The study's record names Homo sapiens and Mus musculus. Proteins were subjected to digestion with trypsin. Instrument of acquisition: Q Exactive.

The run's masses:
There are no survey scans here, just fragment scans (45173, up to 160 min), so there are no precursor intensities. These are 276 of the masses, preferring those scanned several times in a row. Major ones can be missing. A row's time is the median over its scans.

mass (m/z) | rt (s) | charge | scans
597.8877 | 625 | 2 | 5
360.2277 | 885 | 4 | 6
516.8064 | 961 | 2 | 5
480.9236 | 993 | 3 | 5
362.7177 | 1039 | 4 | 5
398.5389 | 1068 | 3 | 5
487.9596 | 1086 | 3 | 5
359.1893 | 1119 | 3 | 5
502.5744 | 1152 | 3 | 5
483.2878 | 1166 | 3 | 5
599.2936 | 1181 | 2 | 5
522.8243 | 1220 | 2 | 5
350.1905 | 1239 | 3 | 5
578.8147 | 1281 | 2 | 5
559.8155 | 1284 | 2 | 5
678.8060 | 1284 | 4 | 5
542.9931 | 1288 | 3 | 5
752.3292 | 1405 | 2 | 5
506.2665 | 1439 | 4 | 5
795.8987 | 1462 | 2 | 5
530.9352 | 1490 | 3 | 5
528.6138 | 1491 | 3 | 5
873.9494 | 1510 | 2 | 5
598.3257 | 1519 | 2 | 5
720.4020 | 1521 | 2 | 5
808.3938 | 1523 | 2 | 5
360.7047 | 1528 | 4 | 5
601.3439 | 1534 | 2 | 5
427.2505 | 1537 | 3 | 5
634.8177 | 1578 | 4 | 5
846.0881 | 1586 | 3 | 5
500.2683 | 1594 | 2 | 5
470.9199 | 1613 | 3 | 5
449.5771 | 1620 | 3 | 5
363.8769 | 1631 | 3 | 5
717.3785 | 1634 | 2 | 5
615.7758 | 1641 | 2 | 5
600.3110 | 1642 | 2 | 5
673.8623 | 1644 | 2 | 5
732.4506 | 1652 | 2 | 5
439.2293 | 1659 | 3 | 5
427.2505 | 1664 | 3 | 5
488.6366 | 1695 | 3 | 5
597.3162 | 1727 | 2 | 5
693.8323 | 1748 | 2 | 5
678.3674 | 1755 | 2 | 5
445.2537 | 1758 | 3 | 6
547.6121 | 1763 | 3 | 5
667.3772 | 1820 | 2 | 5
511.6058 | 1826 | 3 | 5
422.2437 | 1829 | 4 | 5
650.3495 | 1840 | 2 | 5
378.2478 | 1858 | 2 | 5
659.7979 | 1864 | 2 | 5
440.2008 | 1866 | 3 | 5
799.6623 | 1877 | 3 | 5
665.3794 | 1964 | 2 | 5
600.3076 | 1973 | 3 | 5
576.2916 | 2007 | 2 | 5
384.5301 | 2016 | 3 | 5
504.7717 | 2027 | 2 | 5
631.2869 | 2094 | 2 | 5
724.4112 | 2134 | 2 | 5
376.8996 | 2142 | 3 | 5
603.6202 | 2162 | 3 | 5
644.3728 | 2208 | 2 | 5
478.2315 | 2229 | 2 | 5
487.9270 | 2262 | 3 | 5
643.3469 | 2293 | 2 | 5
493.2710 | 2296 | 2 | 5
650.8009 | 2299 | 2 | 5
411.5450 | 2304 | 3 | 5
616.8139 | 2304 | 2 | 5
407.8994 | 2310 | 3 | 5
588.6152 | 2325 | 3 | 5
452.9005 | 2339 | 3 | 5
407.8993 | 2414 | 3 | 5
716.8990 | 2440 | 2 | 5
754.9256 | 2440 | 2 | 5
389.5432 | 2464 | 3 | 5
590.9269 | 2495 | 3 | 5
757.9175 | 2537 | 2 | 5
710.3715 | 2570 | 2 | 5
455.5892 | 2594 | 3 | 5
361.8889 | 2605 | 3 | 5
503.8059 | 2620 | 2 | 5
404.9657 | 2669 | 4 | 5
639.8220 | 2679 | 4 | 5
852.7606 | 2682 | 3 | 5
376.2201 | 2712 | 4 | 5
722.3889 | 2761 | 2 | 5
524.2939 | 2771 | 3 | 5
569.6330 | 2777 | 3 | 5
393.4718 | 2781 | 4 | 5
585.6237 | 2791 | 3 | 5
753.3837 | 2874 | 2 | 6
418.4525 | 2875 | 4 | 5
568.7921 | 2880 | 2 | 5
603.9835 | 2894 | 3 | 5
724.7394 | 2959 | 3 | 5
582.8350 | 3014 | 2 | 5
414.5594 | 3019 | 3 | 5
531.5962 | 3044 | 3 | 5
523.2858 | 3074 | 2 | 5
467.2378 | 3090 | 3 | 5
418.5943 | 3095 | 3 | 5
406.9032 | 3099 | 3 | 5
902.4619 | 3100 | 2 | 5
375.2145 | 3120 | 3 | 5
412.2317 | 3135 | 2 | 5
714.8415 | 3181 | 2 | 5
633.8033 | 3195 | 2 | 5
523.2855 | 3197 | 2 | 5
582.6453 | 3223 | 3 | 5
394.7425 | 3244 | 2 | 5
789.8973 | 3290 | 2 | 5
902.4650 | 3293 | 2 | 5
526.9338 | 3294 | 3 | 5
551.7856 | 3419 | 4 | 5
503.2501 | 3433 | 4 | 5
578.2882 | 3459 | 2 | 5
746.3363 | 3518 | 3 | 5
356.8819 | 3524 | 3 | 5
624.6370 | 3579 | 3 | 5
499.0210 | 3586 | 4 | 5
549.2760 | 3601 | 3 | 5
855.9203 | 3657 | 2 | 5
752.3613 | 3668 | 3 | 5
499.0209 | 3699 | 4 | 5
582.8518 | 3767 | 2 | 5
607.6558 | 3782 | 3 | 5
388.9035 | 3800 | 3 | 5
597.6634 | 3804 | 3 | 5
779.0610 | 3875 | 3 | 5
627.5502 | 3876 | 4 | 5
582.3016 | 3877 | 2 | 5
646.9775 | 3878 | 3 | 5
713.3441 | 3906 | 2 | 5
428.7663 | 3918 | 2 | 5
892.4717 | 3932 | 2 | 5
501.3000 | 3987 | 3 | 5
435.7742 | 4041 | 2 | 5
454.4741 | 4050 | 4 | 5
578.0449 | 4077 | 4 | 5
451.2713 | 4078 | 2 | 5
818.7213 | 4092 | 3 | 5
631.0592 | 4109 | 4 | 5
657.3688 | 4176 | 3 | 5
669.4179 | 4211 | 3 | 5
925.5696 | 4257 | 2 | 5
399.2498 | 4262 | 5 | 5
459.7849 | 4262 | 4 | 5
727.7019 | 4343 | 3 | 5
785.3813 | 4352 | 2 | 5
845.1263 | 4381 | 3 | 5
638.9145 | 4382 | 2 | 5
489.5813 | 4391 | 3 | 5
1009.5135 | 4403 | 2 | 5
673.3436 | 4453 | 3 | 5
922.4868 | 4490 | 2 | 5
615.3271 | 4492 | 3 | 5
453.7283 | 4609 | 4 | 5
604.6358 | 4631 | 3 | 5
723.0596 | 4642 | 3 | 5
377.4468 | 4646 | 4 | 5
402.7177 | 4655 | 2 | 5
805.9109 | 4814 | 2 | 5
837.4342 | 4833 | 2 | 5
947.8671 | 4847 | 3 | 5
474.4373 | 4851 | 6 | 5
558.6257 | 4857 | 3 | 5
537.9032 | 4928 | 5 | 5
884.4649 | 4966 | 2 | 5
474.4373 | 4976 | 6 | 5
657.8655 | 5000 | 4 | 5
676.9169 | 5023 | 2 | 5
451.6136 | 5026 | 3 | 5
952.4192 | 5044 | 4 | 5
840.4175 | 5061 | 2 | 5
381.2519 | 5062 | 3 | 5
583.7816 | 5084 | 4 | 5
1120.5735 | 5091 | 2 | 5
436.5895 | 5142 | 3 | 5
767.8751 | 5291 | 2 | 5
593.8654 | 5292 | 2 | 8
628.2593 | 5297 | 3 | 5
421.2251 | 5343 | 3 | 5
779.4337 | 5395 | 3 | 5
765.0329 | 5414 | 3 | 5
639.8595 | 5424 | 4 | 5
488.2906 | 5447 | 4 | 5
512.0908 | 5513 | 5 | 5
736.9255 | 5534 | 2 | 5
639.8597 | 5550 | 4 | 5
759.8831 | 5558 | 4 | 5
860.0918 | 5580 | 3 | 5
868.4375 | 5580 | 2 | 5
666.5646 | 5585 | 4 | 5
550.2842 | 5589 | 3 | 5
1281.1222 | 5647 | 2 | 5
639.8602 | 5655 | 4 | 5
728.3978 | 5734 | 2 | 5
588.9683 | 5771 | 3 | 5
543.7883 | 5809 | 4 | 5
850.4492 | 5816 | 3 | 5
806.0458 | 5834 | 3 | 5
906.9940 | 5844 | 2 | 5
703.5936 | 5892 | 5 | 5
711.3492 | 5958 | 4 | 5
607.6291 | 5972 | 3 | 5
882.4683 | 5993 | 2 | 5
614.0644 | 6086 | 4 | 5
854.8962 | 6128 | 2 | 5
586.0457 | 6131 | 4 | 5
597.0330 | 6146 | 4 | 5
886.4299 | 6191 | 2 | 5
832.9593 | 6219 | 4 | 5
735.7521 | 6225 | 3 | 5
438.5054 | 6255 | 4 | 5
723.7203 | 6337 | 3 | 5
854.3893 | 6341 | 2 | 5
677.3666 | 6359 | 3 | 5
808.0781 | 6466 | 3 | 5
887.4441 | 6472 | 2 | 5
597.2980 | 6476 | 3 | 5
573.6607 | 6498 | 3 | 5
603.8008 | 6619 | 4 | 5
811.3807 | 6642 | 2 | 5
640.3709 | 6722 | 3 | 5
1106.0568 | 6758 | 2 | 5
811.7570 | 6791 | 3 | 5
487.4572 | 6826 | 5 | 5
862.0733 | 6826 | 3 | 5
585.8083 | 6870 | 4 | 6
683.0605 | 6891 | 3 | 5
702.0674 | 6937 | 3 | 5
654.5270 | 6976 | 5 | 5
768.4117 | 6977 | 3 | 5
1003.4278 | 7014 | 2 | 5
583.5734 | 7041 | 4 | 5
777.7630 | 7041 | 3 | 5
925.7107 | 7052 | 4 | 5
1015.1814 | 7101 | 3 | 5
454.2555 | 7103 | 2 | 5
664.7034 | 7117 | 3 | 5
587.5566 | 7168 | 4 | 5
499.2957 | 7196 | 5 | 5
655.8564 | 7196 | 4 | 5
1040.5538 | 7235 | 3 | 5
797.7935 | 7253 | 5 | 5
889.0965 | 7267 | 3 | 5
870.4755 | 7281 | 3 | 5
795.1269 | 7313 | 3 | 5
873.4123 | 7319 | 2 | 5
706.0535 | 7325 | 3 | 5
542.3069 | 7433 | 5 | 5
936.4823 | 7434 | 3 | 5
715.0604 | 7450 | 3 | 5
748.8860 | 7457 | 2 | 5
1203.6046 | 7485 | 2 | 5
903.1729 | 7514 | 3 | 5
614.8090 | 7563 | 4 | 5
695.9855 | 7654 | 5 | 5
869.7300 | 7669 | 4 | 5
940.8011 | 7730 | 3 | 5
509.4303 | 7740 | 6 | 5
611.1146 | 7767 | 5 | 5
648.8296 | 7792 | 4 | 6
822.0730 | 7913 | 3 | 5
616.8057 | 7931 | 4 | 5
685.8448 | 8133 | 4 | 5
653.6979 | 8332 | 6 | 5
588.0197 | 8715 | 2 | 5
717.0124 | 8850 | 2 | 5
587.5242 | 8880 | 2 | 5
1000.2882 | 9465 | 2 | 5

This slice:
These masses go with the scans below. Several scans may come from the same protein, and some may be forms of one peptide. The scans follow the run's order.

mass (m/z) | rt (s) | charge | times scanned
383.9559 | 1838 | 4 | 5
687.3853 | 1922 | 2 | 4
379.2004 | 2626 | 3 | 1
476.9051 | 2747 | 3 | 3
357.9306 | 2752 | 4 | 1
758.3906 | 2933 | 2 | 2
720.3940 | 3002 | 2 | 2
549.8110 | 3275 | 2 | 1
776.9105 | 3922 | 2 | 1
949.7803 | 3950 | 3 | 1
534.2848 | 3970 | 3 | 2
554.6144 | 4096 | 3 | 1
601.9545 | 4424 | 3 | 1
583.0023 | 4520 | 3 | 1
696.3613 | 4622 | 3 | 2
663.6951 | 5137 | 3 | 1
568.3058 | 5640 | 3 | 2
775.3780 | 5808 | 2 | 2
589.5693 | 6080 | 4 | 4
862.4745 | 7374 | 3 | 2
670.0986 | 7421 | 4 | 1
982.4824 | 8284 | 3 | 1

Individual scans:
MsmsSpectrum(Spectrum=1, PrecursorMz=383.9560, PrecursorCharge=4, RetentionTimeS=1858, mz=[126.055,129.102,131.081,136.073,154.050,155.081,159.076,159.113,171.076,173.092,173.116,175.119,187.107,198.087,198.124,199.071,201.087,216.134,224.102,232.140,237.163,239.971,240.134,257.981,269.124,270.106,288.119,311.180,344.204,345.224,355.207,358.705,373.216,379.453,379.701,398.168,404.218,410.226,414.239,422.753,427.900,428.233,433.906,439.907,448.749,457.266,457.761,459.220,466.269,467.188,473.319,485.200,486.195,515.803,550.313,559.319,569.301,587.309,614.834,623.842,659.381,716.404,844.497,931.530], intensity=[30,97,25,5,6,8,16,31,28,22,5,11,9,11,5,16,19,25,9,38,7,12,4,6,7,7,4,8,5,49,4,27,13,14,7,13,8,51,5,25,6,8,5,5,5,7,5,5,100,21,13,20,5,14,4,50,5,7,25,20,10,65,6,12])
Ions assigned: 131.08 int(SA-CO), 159.08 int(SA), 159.11 int(SV-CO), 173.09 int(AE-CO), 173.12 y3^2+, 175.12 y1, 187.11 int(SV), 198.09 b2-H2O, 198.12 int(SK-H2O), 199.07 b2-NH3, 201.09 int(AE), 216.13 int(SK), 232.14 y2, 237.16 y4^2+, 269.12 b3-H2O, 270.11 b3-NH3, 288.12 int(SAE), 311.18 y9^3+, 344.20 y10^3+, 345.22 y3, 358.71 y7^2+, 373.22 y11^3+, 379.45 precursor-H2O^4+, 379.70 precursor-NH3^4+, 398.17 b4-H2O, 414.24 y8-NH3^2+, 422.75 y8^2+, 439.91 y13^3+, 457.27 y9-H2O^2+, 466.27 y9^2+, 473.32 y4, 485.20 b5-H2O, 515.80 y10^2+, 550.31 y11-H2O^2+, 559.32 y11^2+, 614.83 y12-H2O^2+, 623.84 y12^2+, 659.38 y6, 716.40 y7, 844.50 y8, 931.53 y9
Rank 1: QSAESVSKGGEKLGR, 0.99
Source protein: Mitochondrial import inner membrane translocase subunit TIM44 (TIMM44, O43615)

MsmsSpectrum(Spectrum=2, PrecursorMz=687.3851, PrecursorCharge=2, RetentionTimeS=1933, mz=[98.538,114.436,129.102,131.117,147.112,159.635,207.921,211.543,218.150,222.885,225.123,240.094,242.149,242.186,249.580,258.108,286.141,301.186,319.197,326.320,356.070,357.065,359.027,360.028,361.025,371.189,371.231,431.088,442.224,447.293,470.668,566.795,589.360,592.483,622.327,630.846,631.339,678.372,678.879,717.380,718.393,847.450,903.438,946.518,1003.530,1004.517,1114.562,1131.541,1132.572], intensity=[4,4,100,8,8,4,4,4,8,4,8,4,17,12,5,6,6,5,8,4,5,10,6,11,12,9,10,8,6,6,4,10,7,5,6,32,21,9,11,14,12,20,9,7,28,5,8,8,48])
Ions assigned: 129.10 y1-H2O, 147.11 y1, 218.15 y2, 242.19 b2, 286.14 int(EGV), 301.19 y3-H2O, 319.20 y3, 371.23 b3, 447.29 y4, 566.80 y11^2+, 589.36 y6, 622.33 y12-NH3^2+, 630.85 y12^2+, 678.37 precursor-H2O^2+, 678.88 precursor-H2O^2+ M+1, 847.45 y8, 946.52 y9, 1003.53 y10, 1114.56 y11-H2O, 1132.57 y11
Rank 1: IKEGVEEAAKTAK, 0.99
Source protein: Mitochondrial import inner membrane translocase subunit TIM44 (TIMM44, O43615)

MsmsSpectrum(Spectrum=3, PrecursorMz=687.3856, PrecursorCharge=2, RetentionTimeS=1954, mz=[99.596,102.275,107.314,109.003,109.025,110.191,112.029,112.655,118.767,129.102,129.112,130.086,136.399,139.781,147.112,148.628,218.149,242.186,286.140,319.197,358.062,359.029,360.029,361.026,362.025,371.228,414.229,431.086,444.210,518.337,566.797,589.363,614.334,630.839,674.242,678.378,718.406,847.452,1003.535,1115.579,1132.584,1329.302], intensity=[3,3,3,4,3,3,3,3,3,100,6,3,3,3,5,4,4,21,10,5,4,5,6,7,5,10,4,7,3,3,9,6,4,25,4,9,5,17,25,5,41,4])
The same precursor as scan 2 and at about the same time. The peaks in common include that scan's y2, y3, y6, y8, y10, y11, y11^2+ and y12^2+.
Ions assigned: 129.10 y1-H2O, 130.09 y1-NH3, 147.11 y1, 218.15 y2, 242.19 b2, 286.14 int(EGV), 319.20 y3, 371.23 b3, 518.34 y5, 566.80 y11^2+, 589.36 y6, 614.33 b12^2+, 630.84 y12^2+, 678.38 precursor-H2O^2+, 718.41 y7, 847.45 y8, 1003.54 y10, 1115.58 y11-NH3, 1132.58 y11
Rank 1: IKEGVEEAAKTAK, 0.99
Source protein: Mitochondrial import inner membrane translocase subunit TIM44 (TIMM44, O43615)

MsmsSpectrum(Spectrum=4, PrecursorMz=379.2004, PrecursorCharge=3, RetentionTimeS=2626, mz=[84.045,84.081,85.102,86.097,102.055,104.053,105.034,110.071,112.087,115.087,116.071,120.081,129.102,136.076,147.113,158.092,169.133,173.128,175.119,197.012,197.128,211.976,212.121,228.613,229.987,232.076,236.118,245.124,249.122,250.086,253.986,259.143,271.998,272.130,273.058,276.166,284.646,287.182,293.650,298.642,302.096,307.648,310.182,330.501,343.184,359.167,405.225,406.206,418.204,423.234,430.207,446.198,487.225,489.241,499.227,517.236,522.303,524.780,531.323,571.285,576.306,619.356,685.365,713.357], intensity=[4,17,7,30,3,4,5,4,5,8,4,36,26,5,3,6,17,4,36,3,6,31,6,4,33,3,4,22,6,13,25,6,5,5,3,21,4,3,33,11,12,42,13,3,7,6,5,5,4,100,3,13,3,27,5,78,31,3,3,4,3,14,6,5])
Ions assigned: 112.09 imm(R-NH3), 120.08 imm(F), 158.09 y1-NH3, 169.13 int(PV-CO), 175.12 y1, 197.13 int(PV), 212.12 y3^2+, 249.12 int(FT), 259.14 y2-NH3, 276.17 y2, 298.64 b6-H2O^2+, 307.65 b6^2+, 310.18 y5^2+, 359.17 b3, 405.23 y3-H2O, 406.21 y3-NH3, 418.20 a4, 423.23 y3, 430.21 int(DRSA), 446.20 b4, 489.24 a5, 499.23 b5-H2O, 517.24 b5, 522.30 y4, 524.78 y9^2+, 619.36 y5, 685.37 a7, 713.36 b7
Rank 1: SDRSAPVFTR, 0.99
Source protein: Malonate--CoA ligase ACSF3, mitochondrial (ACSF3, Q4G176)

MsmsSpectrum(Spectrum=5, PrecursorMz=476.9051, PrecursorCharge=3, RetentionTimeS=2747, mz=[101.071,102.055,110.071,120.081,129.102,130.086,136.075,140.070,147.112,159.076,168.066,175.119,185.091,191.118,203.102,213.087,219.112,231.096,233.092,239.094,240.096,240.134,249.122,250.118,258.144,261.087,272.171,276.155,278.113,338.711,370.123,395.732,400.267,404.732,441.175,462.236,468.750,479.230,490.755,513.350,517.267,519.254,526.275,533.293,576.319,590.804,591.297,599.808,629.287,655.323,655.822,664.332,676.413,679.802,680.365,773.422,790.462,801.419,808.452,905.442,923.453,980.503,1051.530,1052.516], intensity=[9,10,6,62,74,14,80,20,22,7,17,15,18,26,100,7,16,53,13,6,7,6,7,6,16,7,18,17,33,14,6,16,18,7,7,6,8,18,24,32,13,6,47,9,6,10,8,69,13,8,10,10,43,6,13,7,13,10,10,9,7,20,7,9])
Ions assigned: 102.06 imm(E), 120.08 imm(F), 129.10 y1-H2O, 130.09 y1-NH3, 147.11 y1, 191.12 int(FA-CO), 203.10 y3^2+, 213.09 b2-H2O, 219.11 int(FA), 231.10 b2, 258.14 y2-H2O, 276.16 y2, 404.73 y6^2+, 490.76 y8^2+, 517.27 y9-H2O^2+, 526.28 y9^2+, 533.29 y4, 590.80 y10-H2O^2+, 591.30 y10-NH3^2+, 599.81 y10^2+, 655.32 y11-H2O^2+, 655.82 y11-NH3^2+, 664.33 y11^2+, 680.37 y5, 808.45 y6, 980.50 y8, 1051.53 y9
Rank 1: TEFAGDKFKEEK, 0.99
Source protein: Mitochondrial import inner membrane translocase subunit TIM44 (TIMM44, O43615)

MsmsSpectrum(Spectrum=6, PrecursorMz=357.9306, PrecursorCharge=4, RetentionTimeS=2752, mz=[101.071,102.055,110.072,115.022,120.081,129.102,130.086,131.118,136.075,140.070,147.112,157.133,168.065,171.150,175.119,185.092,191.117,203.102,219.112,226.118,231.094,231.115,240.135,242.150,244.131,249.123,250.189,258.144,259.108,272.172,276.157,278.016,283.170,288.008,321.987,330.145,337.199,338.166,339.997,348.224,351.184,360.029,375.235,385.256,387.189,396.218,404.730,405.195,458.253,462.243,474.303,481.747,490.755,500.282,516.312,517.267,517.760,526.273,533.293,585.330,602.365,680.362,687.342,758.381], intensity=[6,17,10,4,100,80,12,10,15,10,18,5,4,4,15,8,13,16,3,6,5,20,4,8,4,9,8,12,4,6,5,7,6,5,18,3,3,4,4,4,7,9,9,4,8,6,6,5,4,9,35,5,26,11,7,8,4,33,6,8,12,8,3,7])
The same neutral mass as scan 5, in a different charge state and at about the same time. Recurring here: that scan's y1, y2, y3^2+, y4, y5, y6^2+, y8^2+ and y9^2+.
Ions assigned: 102.06 imm(E), 120.08 imm(F), 129.10 y1-H2O, 130.09 y1-NH3, 147.11 y1, 191.12 int(FA-CO), 203.10 y3^2+, 219.11 int(FA), 231.09 b2, 258.14 y2-H2O, 276.16 y2, 351.18 y9^3+, 387.19 y3-H2O, 396.22 y6-NH3^2+, 404.73 y6^2+, 405.20 y3, 462.24 y7^2+, 481.75 y8-H2O^2+, 490.76 y8^2+, 517.27 y9-H2O^2+, 517.76 y9-NH3^2+, 526.27 y9^2+, 533.29 y4, 680.36 y5
Rank 1: TEFAGDKFKEEK, 0.99
Source protein: Mitochondrial import inner membrane translocase subunit TIM44 (TIMM44, O43615)

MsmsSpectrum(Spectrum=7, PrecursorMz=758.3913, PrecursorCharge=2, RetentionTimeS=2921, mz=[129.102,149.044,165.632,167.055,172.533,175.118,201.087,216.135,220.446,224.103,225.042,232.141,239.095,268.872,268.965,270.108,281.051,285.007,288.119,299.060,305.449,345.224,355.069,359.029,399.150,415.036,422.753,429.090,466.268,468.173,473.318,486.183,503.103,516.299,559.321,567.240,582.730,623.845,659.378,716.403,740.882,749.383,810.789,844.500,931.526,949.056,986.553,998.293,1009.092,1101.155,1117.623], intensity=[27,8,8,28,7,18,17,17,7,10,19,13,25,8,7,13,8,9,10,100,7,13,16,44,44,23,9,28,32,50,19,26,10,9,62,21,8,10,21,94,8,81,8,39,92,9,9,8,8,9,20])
Compared with scan 1, this peptide measures about 17.03 Da lighter. Shared peaks include that scan's y6, y7, y8, y8^2+, y9, y9^2+, y11^2+ and y12^2+.
Ions assigned: 175.12 y1, 201.09 int(AE), 216.14 int(SK), 232.14 y2, 270.11 b3, 288.12 int(SAE), 345.22 y3, 399.15 b4, 422.75 y8^2+, 466.27 y9^2+, 468.17 b5-H2O, 473.32 y4, 486.18 b5, 559.32 y11^2+, 567.24 b6-H2O, 623.85 y12^2+, 659.38 y6, 716.40 y7, 749.38 precursor-H2O^2+, 844.50 y8, 931.53 y9, 1117.62 y11
Rank 1: [Gln->pyro-Glu]-QSAESVSKGGEKLGR, 0.99
Source protein: Mitochondrial import inner membrane translocase subunit TIM44 (TIMM44, O43615)

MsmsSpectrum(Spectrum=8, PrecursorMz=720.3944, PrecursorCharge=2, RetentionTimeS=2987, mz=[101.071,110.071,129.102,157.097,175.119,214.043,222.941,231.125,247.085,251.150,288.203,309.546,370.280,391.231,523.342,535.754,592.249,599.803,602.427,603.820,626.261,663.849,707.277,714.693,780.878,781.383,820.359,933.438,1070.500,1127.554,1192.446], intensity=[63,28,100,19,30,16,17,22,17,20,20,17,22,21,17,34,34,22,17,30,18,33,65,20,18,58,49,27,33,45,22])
Ions assigned: 110.07 imm(H), 175.12 y1, 370.28 b3, 535.75 y9^2+, 592.25 y5, 599.80 y10^2+, 663.85 y11^2+, 707.28 y6, 820.36 y7, 933.44 y8, 1070.50 y9
Rank 1: IKKHLLN[Deamidated]GDNMR, 0.98
Source protein: Presequence protease, mitochondrial (PITRM1, Q5JRX3)

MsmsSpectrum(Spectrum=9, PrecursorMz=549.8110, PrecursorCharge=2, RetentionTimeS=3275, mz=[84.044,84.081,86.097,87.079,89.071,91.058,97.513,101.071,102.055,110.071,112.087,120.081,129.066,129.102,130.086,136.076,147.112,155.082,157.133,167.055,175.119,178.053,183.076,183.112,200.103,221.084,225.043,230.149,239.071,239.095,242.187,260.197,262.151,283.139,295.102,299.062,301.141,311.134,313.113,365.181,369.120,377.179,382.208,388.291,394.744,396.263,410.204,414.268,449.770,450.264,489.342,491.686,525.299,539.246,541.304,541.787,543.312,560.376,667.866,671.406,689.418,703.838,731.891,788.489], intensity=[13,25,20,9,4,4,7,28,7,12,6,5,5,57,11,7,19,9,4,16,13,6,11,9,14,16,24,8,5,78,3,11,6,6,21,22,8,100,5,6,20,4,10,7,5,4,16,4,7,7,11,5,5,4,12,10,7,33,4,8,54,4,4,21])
Ions assigned: 84.04 a1, 84.08 imm(K-NH3), 86.10 imm(L/I), 101.07 imm(Q), 102.06 imm(E), 129.10 y1-H2O, 130.09 y1-NH3, 147.11 y1, 155.08 a2, 183.08 b2, 200.10 int(AQ), 230.15 int(TK), 242.19 y2-H2O, 260.20 y2, 283.14 a3, 311.13 b3, 382.21 a4, 388.29 y3, 394.74 y7^2+, 410.20 b4, 414.27 int(ATKL), 449.77 y8-H2O^2+, 450.26 y8-NH3^2+, 489.34 y4, 539.25 b5, 560.38 y5, 671.41 y6-H2O, 689.42 y6, 788.49 y7
Rank 1: [Gln->pyro-Glu]-QAQVEATKLK, 0.99
Source protein: Presequence protease, mitochondrial (PITRM1, Q5JRX3)

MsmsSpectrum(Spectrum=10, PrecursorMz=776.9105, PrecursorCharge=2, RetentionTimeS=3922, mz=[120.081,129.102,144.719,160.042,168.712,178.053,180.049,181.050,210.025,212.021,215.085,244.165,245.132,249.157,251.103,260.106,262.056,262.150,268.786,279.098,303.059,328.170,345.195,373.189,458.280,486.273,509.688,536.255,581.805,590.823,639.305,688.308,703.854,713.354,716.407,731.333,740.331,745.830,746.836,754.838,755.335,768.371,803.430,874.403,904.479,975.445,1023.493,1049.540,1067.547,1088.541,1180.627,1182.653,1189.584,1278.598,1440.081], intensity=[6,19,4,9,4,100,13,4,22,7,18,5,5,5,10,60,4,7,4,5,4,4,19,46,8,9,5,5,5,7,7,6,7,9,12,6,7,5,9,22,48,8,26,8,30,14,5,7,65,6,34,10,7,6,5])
Ions assigned: 129.10 y1-H2O, 244.17 y2, 260.11 b3, 345.20 a4, 373.19 b4, 458.28 a5, 486.27 b5, 581.81 y11-H2O^2+, 590.82 y11^2+, 703.85 b14^2+, 716.41 y7, 803.43 y8, 904.48 y9, 1049.54 y10-H2O, 1067.55 y10, 1180.63 y11
Rank 1: GAMIIYTSGTTGRPK, 0.99
Source protein: Malonate--CoA ligase ACSF3, mitochondrial (ACSF3, Q4G176)

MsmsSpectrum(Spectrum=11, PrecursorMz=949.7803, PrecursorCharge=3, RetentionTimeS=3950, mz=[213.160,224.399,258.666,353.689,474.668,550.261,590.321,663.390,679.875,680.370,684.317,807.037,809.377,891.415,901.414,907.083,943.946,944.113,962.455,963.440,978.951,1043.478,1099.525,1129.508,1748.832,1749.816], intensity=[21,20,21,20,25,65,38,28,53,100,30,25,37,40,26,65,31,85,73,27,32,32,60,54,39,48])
Ions assigned: 213.16 b2, 550.26 y10^2+, 590.32 y5, 809.38 b14-H2O^2+, 891.42 y8, 944.11 precursor-NH3^3+, 962.46 y9, 978.95 b17^2+, 1043.48 b18^2+, 1099.53 y10, 1129.51 b20^2+, 1748.83 b15
Rank 1: IVSENPQREAC[Carbamidomethyl]SYTIHAEGDERGTK, 0.90
Source protein: Malonate--CoA ligase ACSF3, mitochondrial (ACSF3, Q4G176)

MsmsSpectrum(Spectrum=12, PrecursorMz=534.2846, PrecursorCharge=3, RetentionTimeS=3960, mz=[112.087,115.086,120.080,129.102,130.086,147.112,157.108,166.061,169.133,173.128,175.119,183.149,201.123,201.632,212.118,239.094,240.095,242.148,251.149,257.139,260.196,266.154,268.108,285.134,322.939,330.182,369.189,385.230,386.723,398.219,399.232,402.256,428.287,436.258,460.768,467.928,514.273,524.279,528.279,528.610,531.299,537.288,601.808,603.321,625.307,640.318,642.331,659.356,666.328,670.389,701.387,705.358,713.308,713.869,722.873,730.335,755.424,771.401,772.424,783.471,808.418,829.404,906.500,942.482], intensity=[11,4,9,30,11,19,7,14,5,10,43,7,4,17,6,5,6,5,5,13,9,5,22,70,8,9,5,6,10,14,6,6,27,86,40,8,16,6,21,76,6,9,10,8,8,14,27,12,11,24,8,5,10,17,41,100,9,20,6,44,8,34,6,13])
Ions assigned: 112.09 imm(R-NH3), 157.11 y1-H2O, 175.12 y1, 201.63 y3^2+, 242.15 int(LQ), 266.15 y4^2+, 330.18 y5^2+, 385.23 y3-NH3, 386.72 y6^2+, 399.23 b3, 402.26 y3, 436.26 y7^2+, 514.27 y4-NH3, 528.28 b4, 528.61 precursor-NH3^3+, 531.30 y4, 537.29 y9^2+, 601.81 y10^2+, 642.33 y5-NH3, 659.36 y5, 666.33 y11^2+, 705.36 b12-NH3^2+, 713.31 b6-NH3, 713.87 b12^2+, 722.87 y12^2+, 730.34 b6, 829.40 b7, 942.48 b8
Rank 1: RLEESDVLQEARR, 0.99
Source protein: Mitochondrial import inner membrane translocase subunit TIM44 (TIMM44, O43615)

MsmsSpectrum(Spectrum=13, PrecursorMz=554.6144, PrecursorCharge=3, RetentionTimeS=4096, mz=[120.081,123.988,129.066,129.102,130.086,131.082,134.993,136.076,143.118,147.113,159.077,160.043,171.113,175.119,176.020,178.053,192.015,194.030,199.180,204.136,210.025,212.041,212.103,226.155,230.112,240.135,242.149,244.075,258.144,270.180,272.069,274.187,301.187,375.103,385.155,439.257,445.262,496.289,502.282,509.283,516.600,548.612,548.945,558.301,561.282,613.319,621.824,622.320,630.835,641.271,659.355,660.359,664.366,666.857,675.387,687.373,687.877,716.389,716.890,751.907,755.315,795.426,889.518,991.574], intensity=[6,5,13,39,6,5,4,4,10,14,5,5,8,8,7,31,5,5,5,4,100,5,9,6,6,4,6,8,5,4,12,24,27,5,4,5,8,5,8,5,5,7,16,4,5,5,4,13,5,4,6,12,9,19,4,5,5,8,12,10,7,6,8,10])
Ions assigned: 120.08 imm(F), 129.10 y1-H2O, 130.09 y1-NH3, 147.11 y1, 258.14 y2-H2O, 272.07 b2-NH3, 385.16 b3-NH3, 445.26 y7^2+, 502.28 y8^2+, 548.61 precursor-H2O^3+, 548.95 precursor-NH3^3+, 621.82 y10-H2O^2+, 622.32 y10-NH3^2+, 630.84 y10^2+, 641.27 b5-H2O, 664.37 y5, 687.37 y11^2+, 687.88 y11^2+ M+1, 755.32 b6-H2O, 889.52 y7
Rank 1: QC[Carbamidomethyl]LQENPKFLQEK, 0.99
Source protein: Presequence protease, mitochondrial (PITRM1, Q5JRX3)

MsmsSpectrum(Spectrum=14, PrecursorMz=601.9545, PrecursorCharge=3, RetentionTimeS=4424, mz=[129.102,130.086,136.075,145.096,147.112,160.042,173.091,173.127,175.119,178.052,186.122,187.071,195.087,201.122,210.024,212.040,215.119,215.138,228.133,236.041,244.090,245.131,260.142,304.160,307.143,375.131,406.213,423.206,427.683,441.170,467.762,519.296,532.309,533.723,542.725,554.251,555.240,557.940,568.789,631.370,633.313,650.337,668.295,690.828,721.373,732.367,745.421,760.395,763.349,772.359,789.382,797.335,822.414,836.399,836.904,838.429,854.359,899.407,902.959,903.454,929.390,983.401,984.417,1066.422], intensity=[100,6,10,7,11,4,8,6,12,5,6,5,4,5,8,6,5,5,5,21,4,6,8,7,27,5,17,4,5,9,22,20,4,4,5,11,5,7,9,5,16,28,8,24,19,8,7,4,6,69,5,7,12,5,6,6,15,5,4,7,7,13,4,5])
Ions assigned: 136.08 imm(Y), 175.12 y1, 260.14 b2, 423.21 b3, 467.76 y8^2+, 557.94 y14^3+, 568.79 y10^2+, 633.31 y11^2+, 690.83 y12^2+, 763.35 y13-H2O^2+, 772.36 y13^2+, 836.40 y14^2+, 836.90 y14^2+ M+1
Rank 1: MKYDESDNAFIRASR as its M+1 isotope, 0.99
Source protein: Mitochondrial import inner membrane translocase subunit TIM44 (TIMM44, O43615)

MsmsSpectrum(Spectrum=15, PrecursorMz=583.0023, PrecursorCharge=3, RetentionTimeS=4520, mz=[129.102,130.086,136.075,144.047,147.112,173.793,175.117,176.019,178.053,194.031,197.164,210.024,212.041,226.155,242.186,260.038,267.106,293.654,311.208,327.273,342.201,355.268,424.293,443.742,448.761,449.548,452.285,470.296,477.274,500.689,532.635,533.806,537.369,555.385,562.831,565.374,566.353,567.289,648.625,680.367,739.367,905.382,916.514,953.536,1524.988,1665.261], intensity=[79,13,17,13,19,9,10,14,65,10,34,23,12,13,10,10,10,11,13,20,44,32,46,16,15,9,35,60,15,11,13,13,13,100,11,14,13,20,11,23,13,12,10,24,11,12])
Ions assigned: 129.10 y1-H2O, 130.09 y1-NH3, 147.11 y1, 448.76 y8^2+, 477.27 y9^2+, 533.81 y10^2+, 567.29 b6, 680.37 b7, 953.54 y9
Rank 1: STHGLAILGPENPKIAK as its M+1 isotope, 0.90
Source protein: Presequence protease, mitochondrial (PITRM1, Q5JRX3)

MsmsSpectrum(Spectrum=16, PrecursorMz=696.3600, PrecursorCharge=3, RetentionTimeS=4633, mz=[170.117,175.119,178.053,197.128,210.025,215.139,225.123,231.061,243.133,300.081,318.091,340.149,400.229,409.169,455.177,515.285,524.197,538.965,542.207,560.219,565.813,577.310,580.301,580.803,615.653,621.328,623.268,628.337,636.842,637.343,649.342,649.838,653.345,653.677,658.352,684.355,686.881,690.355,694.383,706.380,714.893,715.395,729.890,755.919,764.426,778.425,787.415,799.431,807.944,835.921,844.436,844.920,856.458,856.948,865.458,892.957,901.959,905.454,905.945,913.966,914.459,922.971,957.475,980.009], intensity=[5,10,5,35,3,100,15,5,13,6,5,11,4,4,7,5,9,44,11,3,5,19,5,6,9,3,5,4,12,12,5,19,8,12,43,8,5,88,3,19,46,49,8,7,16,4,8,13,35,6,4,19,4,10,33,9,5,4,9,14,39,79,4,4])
Ions assigned: 175.12 y1, 215.14 a2, 225.12 b2-H2O, 231.06 int(DD), 243.13 b2, 300.08 int(DDS-H2O), 318.09 int(DDS), 340.15 b3-H2O, 400.23 y3, 455.18 b4-H2O, 515.29 y8^2+, 542.21 b5-H2O, 560.22 b5, 565.81 y9^2+, 577.31 y15^3+, 615.65 y16^3+, 621.33 y10-NH3^2+, 649.34 y11-H2O^2+, 649.84 y11-NH3^2+, 653.35 y17^3+, 653.68 y17^3+ M+1, 658.35 y11^2+, 690.36 precursor-H2O^3+, 706.38 y12-NH3^2+, 714.89 y12^2+, 715.40 y12^2+ M+1, 755.92 y13-NH3^2+, 764.43 y13^2+, 799.43 y14-NH3^2+, 807.94 y14^2+, 856.46 y15-H2O^2+, 856.95 y15-NH3^2+, 865.46 y15^2+, 892.96 b16^2+, 913.97 y16-H2O^2+, 914.46 y16-NH3^2+, 922.97 y16^2+
Rank 1: EIDDSVLGQTGPYRRPQR, 0.99
Source protein: Mitochondrial import inner membrane translocase subunit TIM44 (TIMM44, O43615)

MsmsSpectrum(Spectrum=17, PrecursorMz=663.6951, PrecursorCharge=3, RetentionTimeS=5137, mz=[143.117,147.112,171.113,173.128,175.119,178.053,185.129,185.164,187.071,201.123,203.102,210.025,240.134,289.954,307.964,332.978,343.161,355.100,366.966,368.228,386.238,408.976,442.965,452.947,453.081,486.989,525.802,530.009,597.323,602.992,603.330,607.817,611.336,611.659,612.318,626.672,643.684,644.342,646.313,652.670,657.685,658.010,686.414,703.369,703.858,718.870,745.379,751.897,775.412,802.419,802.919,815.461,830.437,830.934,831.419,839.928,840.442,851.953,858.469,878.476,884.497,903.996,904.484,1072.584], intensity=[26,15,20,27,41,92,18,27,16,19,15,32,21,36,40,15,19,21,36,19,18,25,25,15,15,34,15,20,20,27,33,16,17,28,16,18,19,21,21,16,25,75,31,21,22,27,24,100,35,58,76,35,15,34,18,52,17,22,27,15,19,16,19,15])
Ions assigned: 175.12 y1, 368.23 b4-H2O, 386.24 b4, 657.69 precursor-H2O^3+, 658.01 precursor-NH3^3+, 686.41 y6, 703.37 y12^2+, 751.90 y13^2+, 802.42 y14^2+, 802.92 y14^2+ M+1, 815.46 y7, 851.95 y15^2+
Rank 1: GTKVTPGFEEKEGELLVR, 0.90
Source protein: Malonate--CoA ligase ACSF3, mitochondrial (ACSF3, Q4G176)

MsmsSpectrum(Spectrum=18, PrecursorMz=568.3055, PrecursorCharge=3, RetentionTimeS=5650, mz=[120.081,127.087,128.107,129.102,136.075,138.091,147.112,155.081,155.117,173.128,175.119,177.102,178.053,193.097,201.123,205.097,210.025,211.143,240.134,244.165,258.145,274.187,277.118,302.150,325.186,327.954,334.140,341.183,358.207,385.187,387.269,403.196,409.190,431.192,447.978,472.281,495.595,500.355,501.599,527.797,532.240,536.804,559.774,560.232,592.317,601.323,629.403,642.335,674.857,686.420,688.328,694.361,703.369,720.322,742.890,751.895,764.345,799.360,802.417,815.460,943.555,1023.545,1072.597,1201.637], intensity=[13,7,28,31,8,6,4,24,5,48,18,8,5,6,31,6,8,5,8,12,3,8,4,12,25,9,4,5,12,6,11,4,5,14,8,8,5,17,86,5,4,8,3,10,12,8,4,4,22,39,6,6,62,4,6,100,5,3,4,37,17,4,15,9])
Relative to scan 17, the neutral mass is about 286.17 Da lighter. The peaks in common include scan 17's y1, y6, y7, y12^2+, y13^2+ and y14^2+.
Ions assigned: 120.08 imm(F), 127.09 int(PG-CO), 155.08 int(PG), 173.13 a2, 175.12 y1, 177.10 int(GF-CO), 201.12 b2, 205.10 int(GF), 240.13 int(EK-H2O), 258.15 int(EK), 274.19 y2, 277.12 int(FE), 302.15 int(PGF), 334.14 int(GFE), 387.27 y3, 403.20 int(TPGF), 431.19 int(PGFE), 472.28 y8^2+, 500.36 y4, 501.60 y13^3+, 527.80 y9-H2O^2+, 536.80 y9^2+, 560.23 int(PGFEE), 592.32 y10-H2O^2+, 601.32 y10^2+, 629.40 y5, 674.86 y11^2+, 686.42 y6, 688.33 int(PGFEEK), 694.36 y12-H2O^2+, 703.37 y12^2+, 742.89 y13-H2O^2+, 751.90 y13^2+, 802.42 y14^2+, 815.46 y7, 943.56 y8, 1072.60 y9, 1201.64 y10
Rank 1: VTPGFEEKEGELLVR, 0.99
Source protein: Malonate--CoA ligase ACSF3, mitochondrial (ACSF3, Q4G176)

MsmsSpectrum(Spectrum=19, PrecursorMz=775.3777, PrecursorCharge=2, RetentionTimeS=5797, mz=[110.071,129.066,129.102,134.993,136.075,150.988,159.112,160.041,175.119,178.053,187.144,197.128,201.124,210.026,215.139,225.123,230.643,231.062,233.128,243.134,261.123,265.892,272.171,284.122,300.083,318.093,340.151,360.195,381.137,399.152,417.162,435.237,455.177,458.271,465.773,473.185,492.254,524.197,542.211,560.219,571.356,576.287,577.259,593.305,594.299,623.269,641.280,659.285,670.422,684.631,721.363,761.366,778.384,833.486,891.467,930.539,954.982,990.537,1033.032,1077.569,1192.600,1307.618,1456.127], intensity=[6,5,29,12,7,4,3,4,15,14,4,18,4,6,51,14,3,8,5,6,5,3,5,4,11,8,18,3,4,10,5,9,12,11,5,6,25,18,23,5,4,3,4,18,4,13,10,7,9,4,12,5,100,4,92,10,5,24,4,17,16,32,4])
Relative to scan 16, this peptide measures about 537.32 Da lighter. The peaks in common include scan 16's b2, b5 and y1.
Ions assigned: 136.08 imm(Y), 175.12 y1, 215.14 a2, 225.12 b2-H2O, 231.06 int(DD), 233.13 int(PY-CO), 243.13 b2, 261.12 int(PY), 300.08 int(DDS-H2O), 318.09 int(DDS), 340.15 b3-H2O, 417.16 int(DDSV), 435.24 y3, 455.18 b4-H2O, 473.19 b4, 492.25 y4, 542.21 b5-H2O, 560.22 b5, 593.31 y5, 641.28 b6-H2O, 659.29 b6, 721.36 y6, 778.38 y7, 891.47 y8, 990.54 y9, 1077.57 y10, 1192.60 y11, 1307.62 y12
Rank 1: EIDDSVLGQTGPYR, 0.99
Source protein: Mitochondrial import inner membrane translocase subunit TIM44 (TIMM44, O43615)

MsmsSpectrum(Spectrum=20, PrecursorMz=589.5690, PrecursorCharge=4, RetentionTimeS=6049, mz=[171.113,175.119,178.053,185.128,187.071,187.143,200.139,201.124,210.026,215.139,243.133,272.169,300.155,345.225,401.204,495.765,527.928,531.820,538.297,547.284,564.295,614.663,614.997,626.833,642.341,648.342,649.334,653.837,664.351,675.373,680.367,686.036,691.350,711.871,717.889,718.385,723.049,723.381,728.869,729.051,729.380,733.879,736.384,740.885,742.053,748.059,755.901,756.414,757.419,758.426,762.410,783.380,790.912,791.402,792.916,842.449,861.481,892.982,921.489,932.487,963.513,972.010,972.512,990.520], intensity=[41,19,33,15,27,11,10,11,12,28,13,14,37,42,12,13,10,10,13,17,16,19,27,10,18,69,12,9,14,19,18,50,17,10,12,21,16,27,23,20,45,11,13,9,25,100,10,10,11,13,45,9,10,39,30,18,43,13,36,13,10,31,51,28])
Ions assigned: 171.11 b2, 175.12 y1, 187.07 int(GE), 187.14 int(LT-CO), 201.12 int(TV), 215.14 int(LT), 243.13 int(EL), 300.16 b3, 345.23 y3, 401.20 int(GELT), 495.77 y9^2+, 547.28 y5, 564.30 y10^2+, 614.66 y17^3+, 615.00 y17^3+ M+1, 648.34 y18^3+, 664.35 y12^2+, 675.37 y6, 686.04 y19^3+, 728.87 y13^2+, 729.05 y20^3+, 729.38 y20^3+ M+1, 748.06 y21^3+, 762.41 y7, 792.92 y14^2+, 842.45 y15^2+, 861.48 y8, 892.98 y16^2+, 921.49 y17^2+, 972.01 y18^2+, 972.51 y9-H2O, 990.52 y9
Rank 1: LGELTGTVKESLHEVSKSDLGR, 0.99
Source protein: Mitochondrial import inner membrane translocase subunit TIM44 (TIMM44, O43615)

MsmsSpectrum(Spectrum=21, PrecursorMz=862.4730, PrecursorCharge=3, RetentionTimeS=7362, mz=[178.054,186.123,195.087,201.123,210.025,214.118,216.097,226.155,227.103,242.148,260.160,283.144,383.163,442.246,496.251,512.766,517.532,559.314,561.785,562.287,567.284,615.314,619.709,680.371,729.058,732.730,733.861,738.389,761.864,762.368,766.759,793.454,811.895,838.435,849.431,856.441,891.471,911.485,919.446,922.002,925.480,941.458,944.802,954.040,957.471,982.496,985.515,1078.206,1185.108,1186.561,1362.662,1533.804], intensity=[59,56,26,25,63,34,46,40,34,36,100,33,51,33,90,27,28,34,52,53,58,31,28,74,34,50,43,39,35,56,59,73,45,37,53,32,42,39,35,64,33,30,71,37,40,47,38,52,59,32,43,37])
Ions assigned: 242.15 y2-H2O, 260.16 y2, 383.16 b4, 496.25 b5, 559.31 y4, 567.28 b6, 680.37 b7, 793.45 b8, 922.00 b18^2+
Rank 1: STHGLAILGPENPKIAKDPSWIIQ, 0.90
Source protein: Presequence protease, mitochondrial (PITRM1, Q5JRX3)

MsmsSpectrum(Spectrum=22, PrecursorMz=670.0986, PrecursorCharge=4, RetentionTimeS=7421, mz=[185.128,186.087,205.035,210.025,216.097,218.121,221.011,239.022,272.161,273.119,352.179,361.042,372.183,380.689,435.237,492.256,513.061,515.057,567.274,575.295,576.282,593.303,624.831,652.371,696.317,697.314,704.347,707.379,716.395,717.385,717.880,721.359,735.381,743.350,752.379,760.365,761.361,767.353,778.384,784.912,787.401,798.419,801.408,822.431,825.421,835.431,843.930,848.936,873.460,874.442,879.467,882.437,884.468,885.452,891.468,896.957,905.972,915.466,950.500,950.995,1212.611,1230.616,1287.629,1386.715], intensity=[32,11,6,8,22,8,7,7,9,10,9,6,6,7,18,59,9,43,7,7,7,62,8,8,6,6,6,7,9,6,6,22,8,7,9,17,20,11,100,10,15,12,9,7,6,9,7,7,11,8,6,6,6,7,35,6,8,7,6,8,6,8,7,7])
Ions assigned: 185.13 b2, 186.09 int(GQ), 218.12 y3^2+, 272.16 b3, 352.18 y6-H2O^2+, 380.69 y7-H2O^2+, 435.24 y3, 492.26 y4, 575.30 y5-H2O, 576.28 y5-NH3, 593.30 y5, 721.36 y6, 761.36 y7-NH3, 778.38 y7, 873.46 y8-H2O, 874.44 y8-NH3, 891.47 y8, 950.50 b18^2+, 951.00 b18^2+ M+1
Rank 1: ALSQ[Deamidated]GVESVKKEIDDSVLGQTGPYR, 0.40 or ALSQGVESVKKEIDDSVLGQTGPYR as its M+1 isotope, 0.35
The 1 Da shift has two readings: isotope or deamidation.
Source protein: Mitochondrial import inner membrane translocase subunit TIM44 (TIMM44, O43615), if the peptide is right

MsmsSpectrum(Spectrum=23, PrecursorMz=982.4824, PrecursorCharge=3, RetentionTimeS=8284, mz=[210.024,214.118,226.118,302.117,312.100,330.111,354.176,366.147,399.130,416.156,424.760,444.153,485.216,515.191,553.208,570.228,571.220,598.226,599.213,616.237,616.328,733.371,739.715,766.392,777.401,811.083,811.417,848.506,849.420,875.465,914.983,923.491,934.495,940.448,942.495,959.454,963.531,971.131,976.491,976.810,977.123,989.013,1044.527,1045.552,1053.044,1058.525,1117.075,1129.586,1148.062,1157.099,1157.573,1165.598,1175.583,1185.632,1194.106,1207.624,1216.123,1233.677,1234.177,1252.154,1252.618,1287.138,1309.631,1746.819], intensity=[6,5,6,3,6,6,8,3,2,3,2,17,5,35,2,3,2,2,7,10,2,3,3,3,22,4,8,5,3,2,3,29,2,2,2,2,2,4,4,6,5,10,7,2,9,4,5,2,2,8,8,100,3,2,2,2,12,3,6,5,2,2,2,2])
Ions assigned: 214.12 int(VN), 226.12 int(PQ), 302.12 a3, 312.10 b3-H2O, 330.11 b3, 354.18 int(PQQ), 416.16 a4, 424.76 y7^2+, 444.15 b4, 485.22 int(PQQM), 515.19 b5, 598.23 b6-H2O, 599.21 b6-NH3, 616.24 b6, 848.51 y7, 914.98 y16-NH3^2+, 923.49 y16^2+, 963.53 y8, 976.81 precursor-NH3^3+, 989.01 y17^2+, 1044.53 y18-NH3^2+, 1053.04 y18^2+, 1117.08 y19^2+, 1165.60 y20^2+, 1216.12 y21^2+
Rank 1: C[Pyro-carbamidomethyl]SVNATPQQMPQTEKAVEDFLRSIGR, 0.40
Source protein: Presequence protease, mitochondrial (PITRM1, Q5JRX3), if the peptide is right

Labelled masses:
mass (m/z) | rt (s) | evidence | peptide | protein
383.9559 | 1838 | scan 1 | QSAESVSKGGEKLGR | TIMM44
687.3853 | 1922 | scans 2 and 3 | IKEGVEEAAKTAK | TIMM44
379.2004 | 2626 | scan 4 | SDRSAPVFTR | ACSF3
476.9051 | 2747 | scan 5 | TEFAGDKFKEEK | TIMM44
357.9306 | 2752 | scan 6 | TEFAGDKFKEEK | TIMM44
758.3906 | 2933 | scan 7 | [Gln->pyro-Glu]-QSAESVSKGGEKLGR | TIMM44
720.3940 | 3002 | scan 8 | IKKHLLN[Deamidated]GDNMR | PITRM1
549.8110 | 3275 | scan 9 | [Gln->pyro-Glu]-QAQVEATKLK | PITRM1
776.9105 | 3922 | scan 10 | GAMIIYTSGTTGRPK | ACSF3
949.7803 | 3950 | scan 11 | IVSENPQREAC[Carbamidomethyl]SYTIHAEGDERGTK | ACSF3
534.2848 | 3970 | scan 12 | RLEESDVLQEARR | TIMM44
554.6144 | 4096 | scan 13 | QC[Carbamidomethyl]LQENPKFLQEK | PITRM1
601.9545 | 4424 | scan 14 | MKYDESDNAFIRASR as its M+1 isotope | TIMM44
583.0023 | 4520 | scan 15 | STHGLAILGPENPKIAK as its M+1 isotope | PITRM1
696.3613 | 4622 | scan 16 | EIDDSVLGQTGPYRRPQR | TIMM44
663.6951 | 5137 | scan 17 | GTKVTPGFEEKEGELLVR | ACSF3
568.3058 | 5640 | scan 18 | VTPGFEEKEGELLVR | ACSF3
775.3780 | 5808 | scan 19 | EIDDSVLGQTGPYR | TIMM44
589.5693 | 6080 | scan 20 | LGELTGTVKESLHEVSKSDLGR | TIMM44
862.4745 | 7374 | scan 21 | STHGLAILGPENPKIAKDPSWIIQ | PITRM1
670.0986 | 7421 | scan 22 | ALSQ[Deamidated]GVESVKKEIDDSVLGQTGPYR (only a guess) | TIMM44, if the peptide is right
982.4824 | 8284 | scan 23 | C[Pyro-carbamidomethyl]SVNATPQQMPQTEKAVEDFLRSIGR (only a guess) | PITRM1, if the peptide is right

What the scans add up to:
- Scans 1, 2, 3, 5, 6, 7, 12, 14, 16, 19 and 20: 8 peptides of Mitochondrial import inner membrane translocase subunit TIM44 (TIMM44, O43615). These scans cover residues 90-102, 122-143, 145-172, 189-206, 211-222 and 263-277 of its 452 residues. Scan 22 may belong here too.
- Scans 4, 10, 11, 17 and 18: 5 peptides of Malonate--CoA ligase ACSF3, mitochondrial (ACSF3, Q4G176). These scans cover residues 40-49, 196-210 and 389-428 of its 576 residues.
- Scans 8, 9, 13, 15 and 21: 5 peptides of Presequence protease, mitochondrial (PITRM1, Q5JRX3). These scans cover residues 476-488, 514-523, 768-779 and 1014-1037 of its 1037 residues. Scan 23 may belong here too.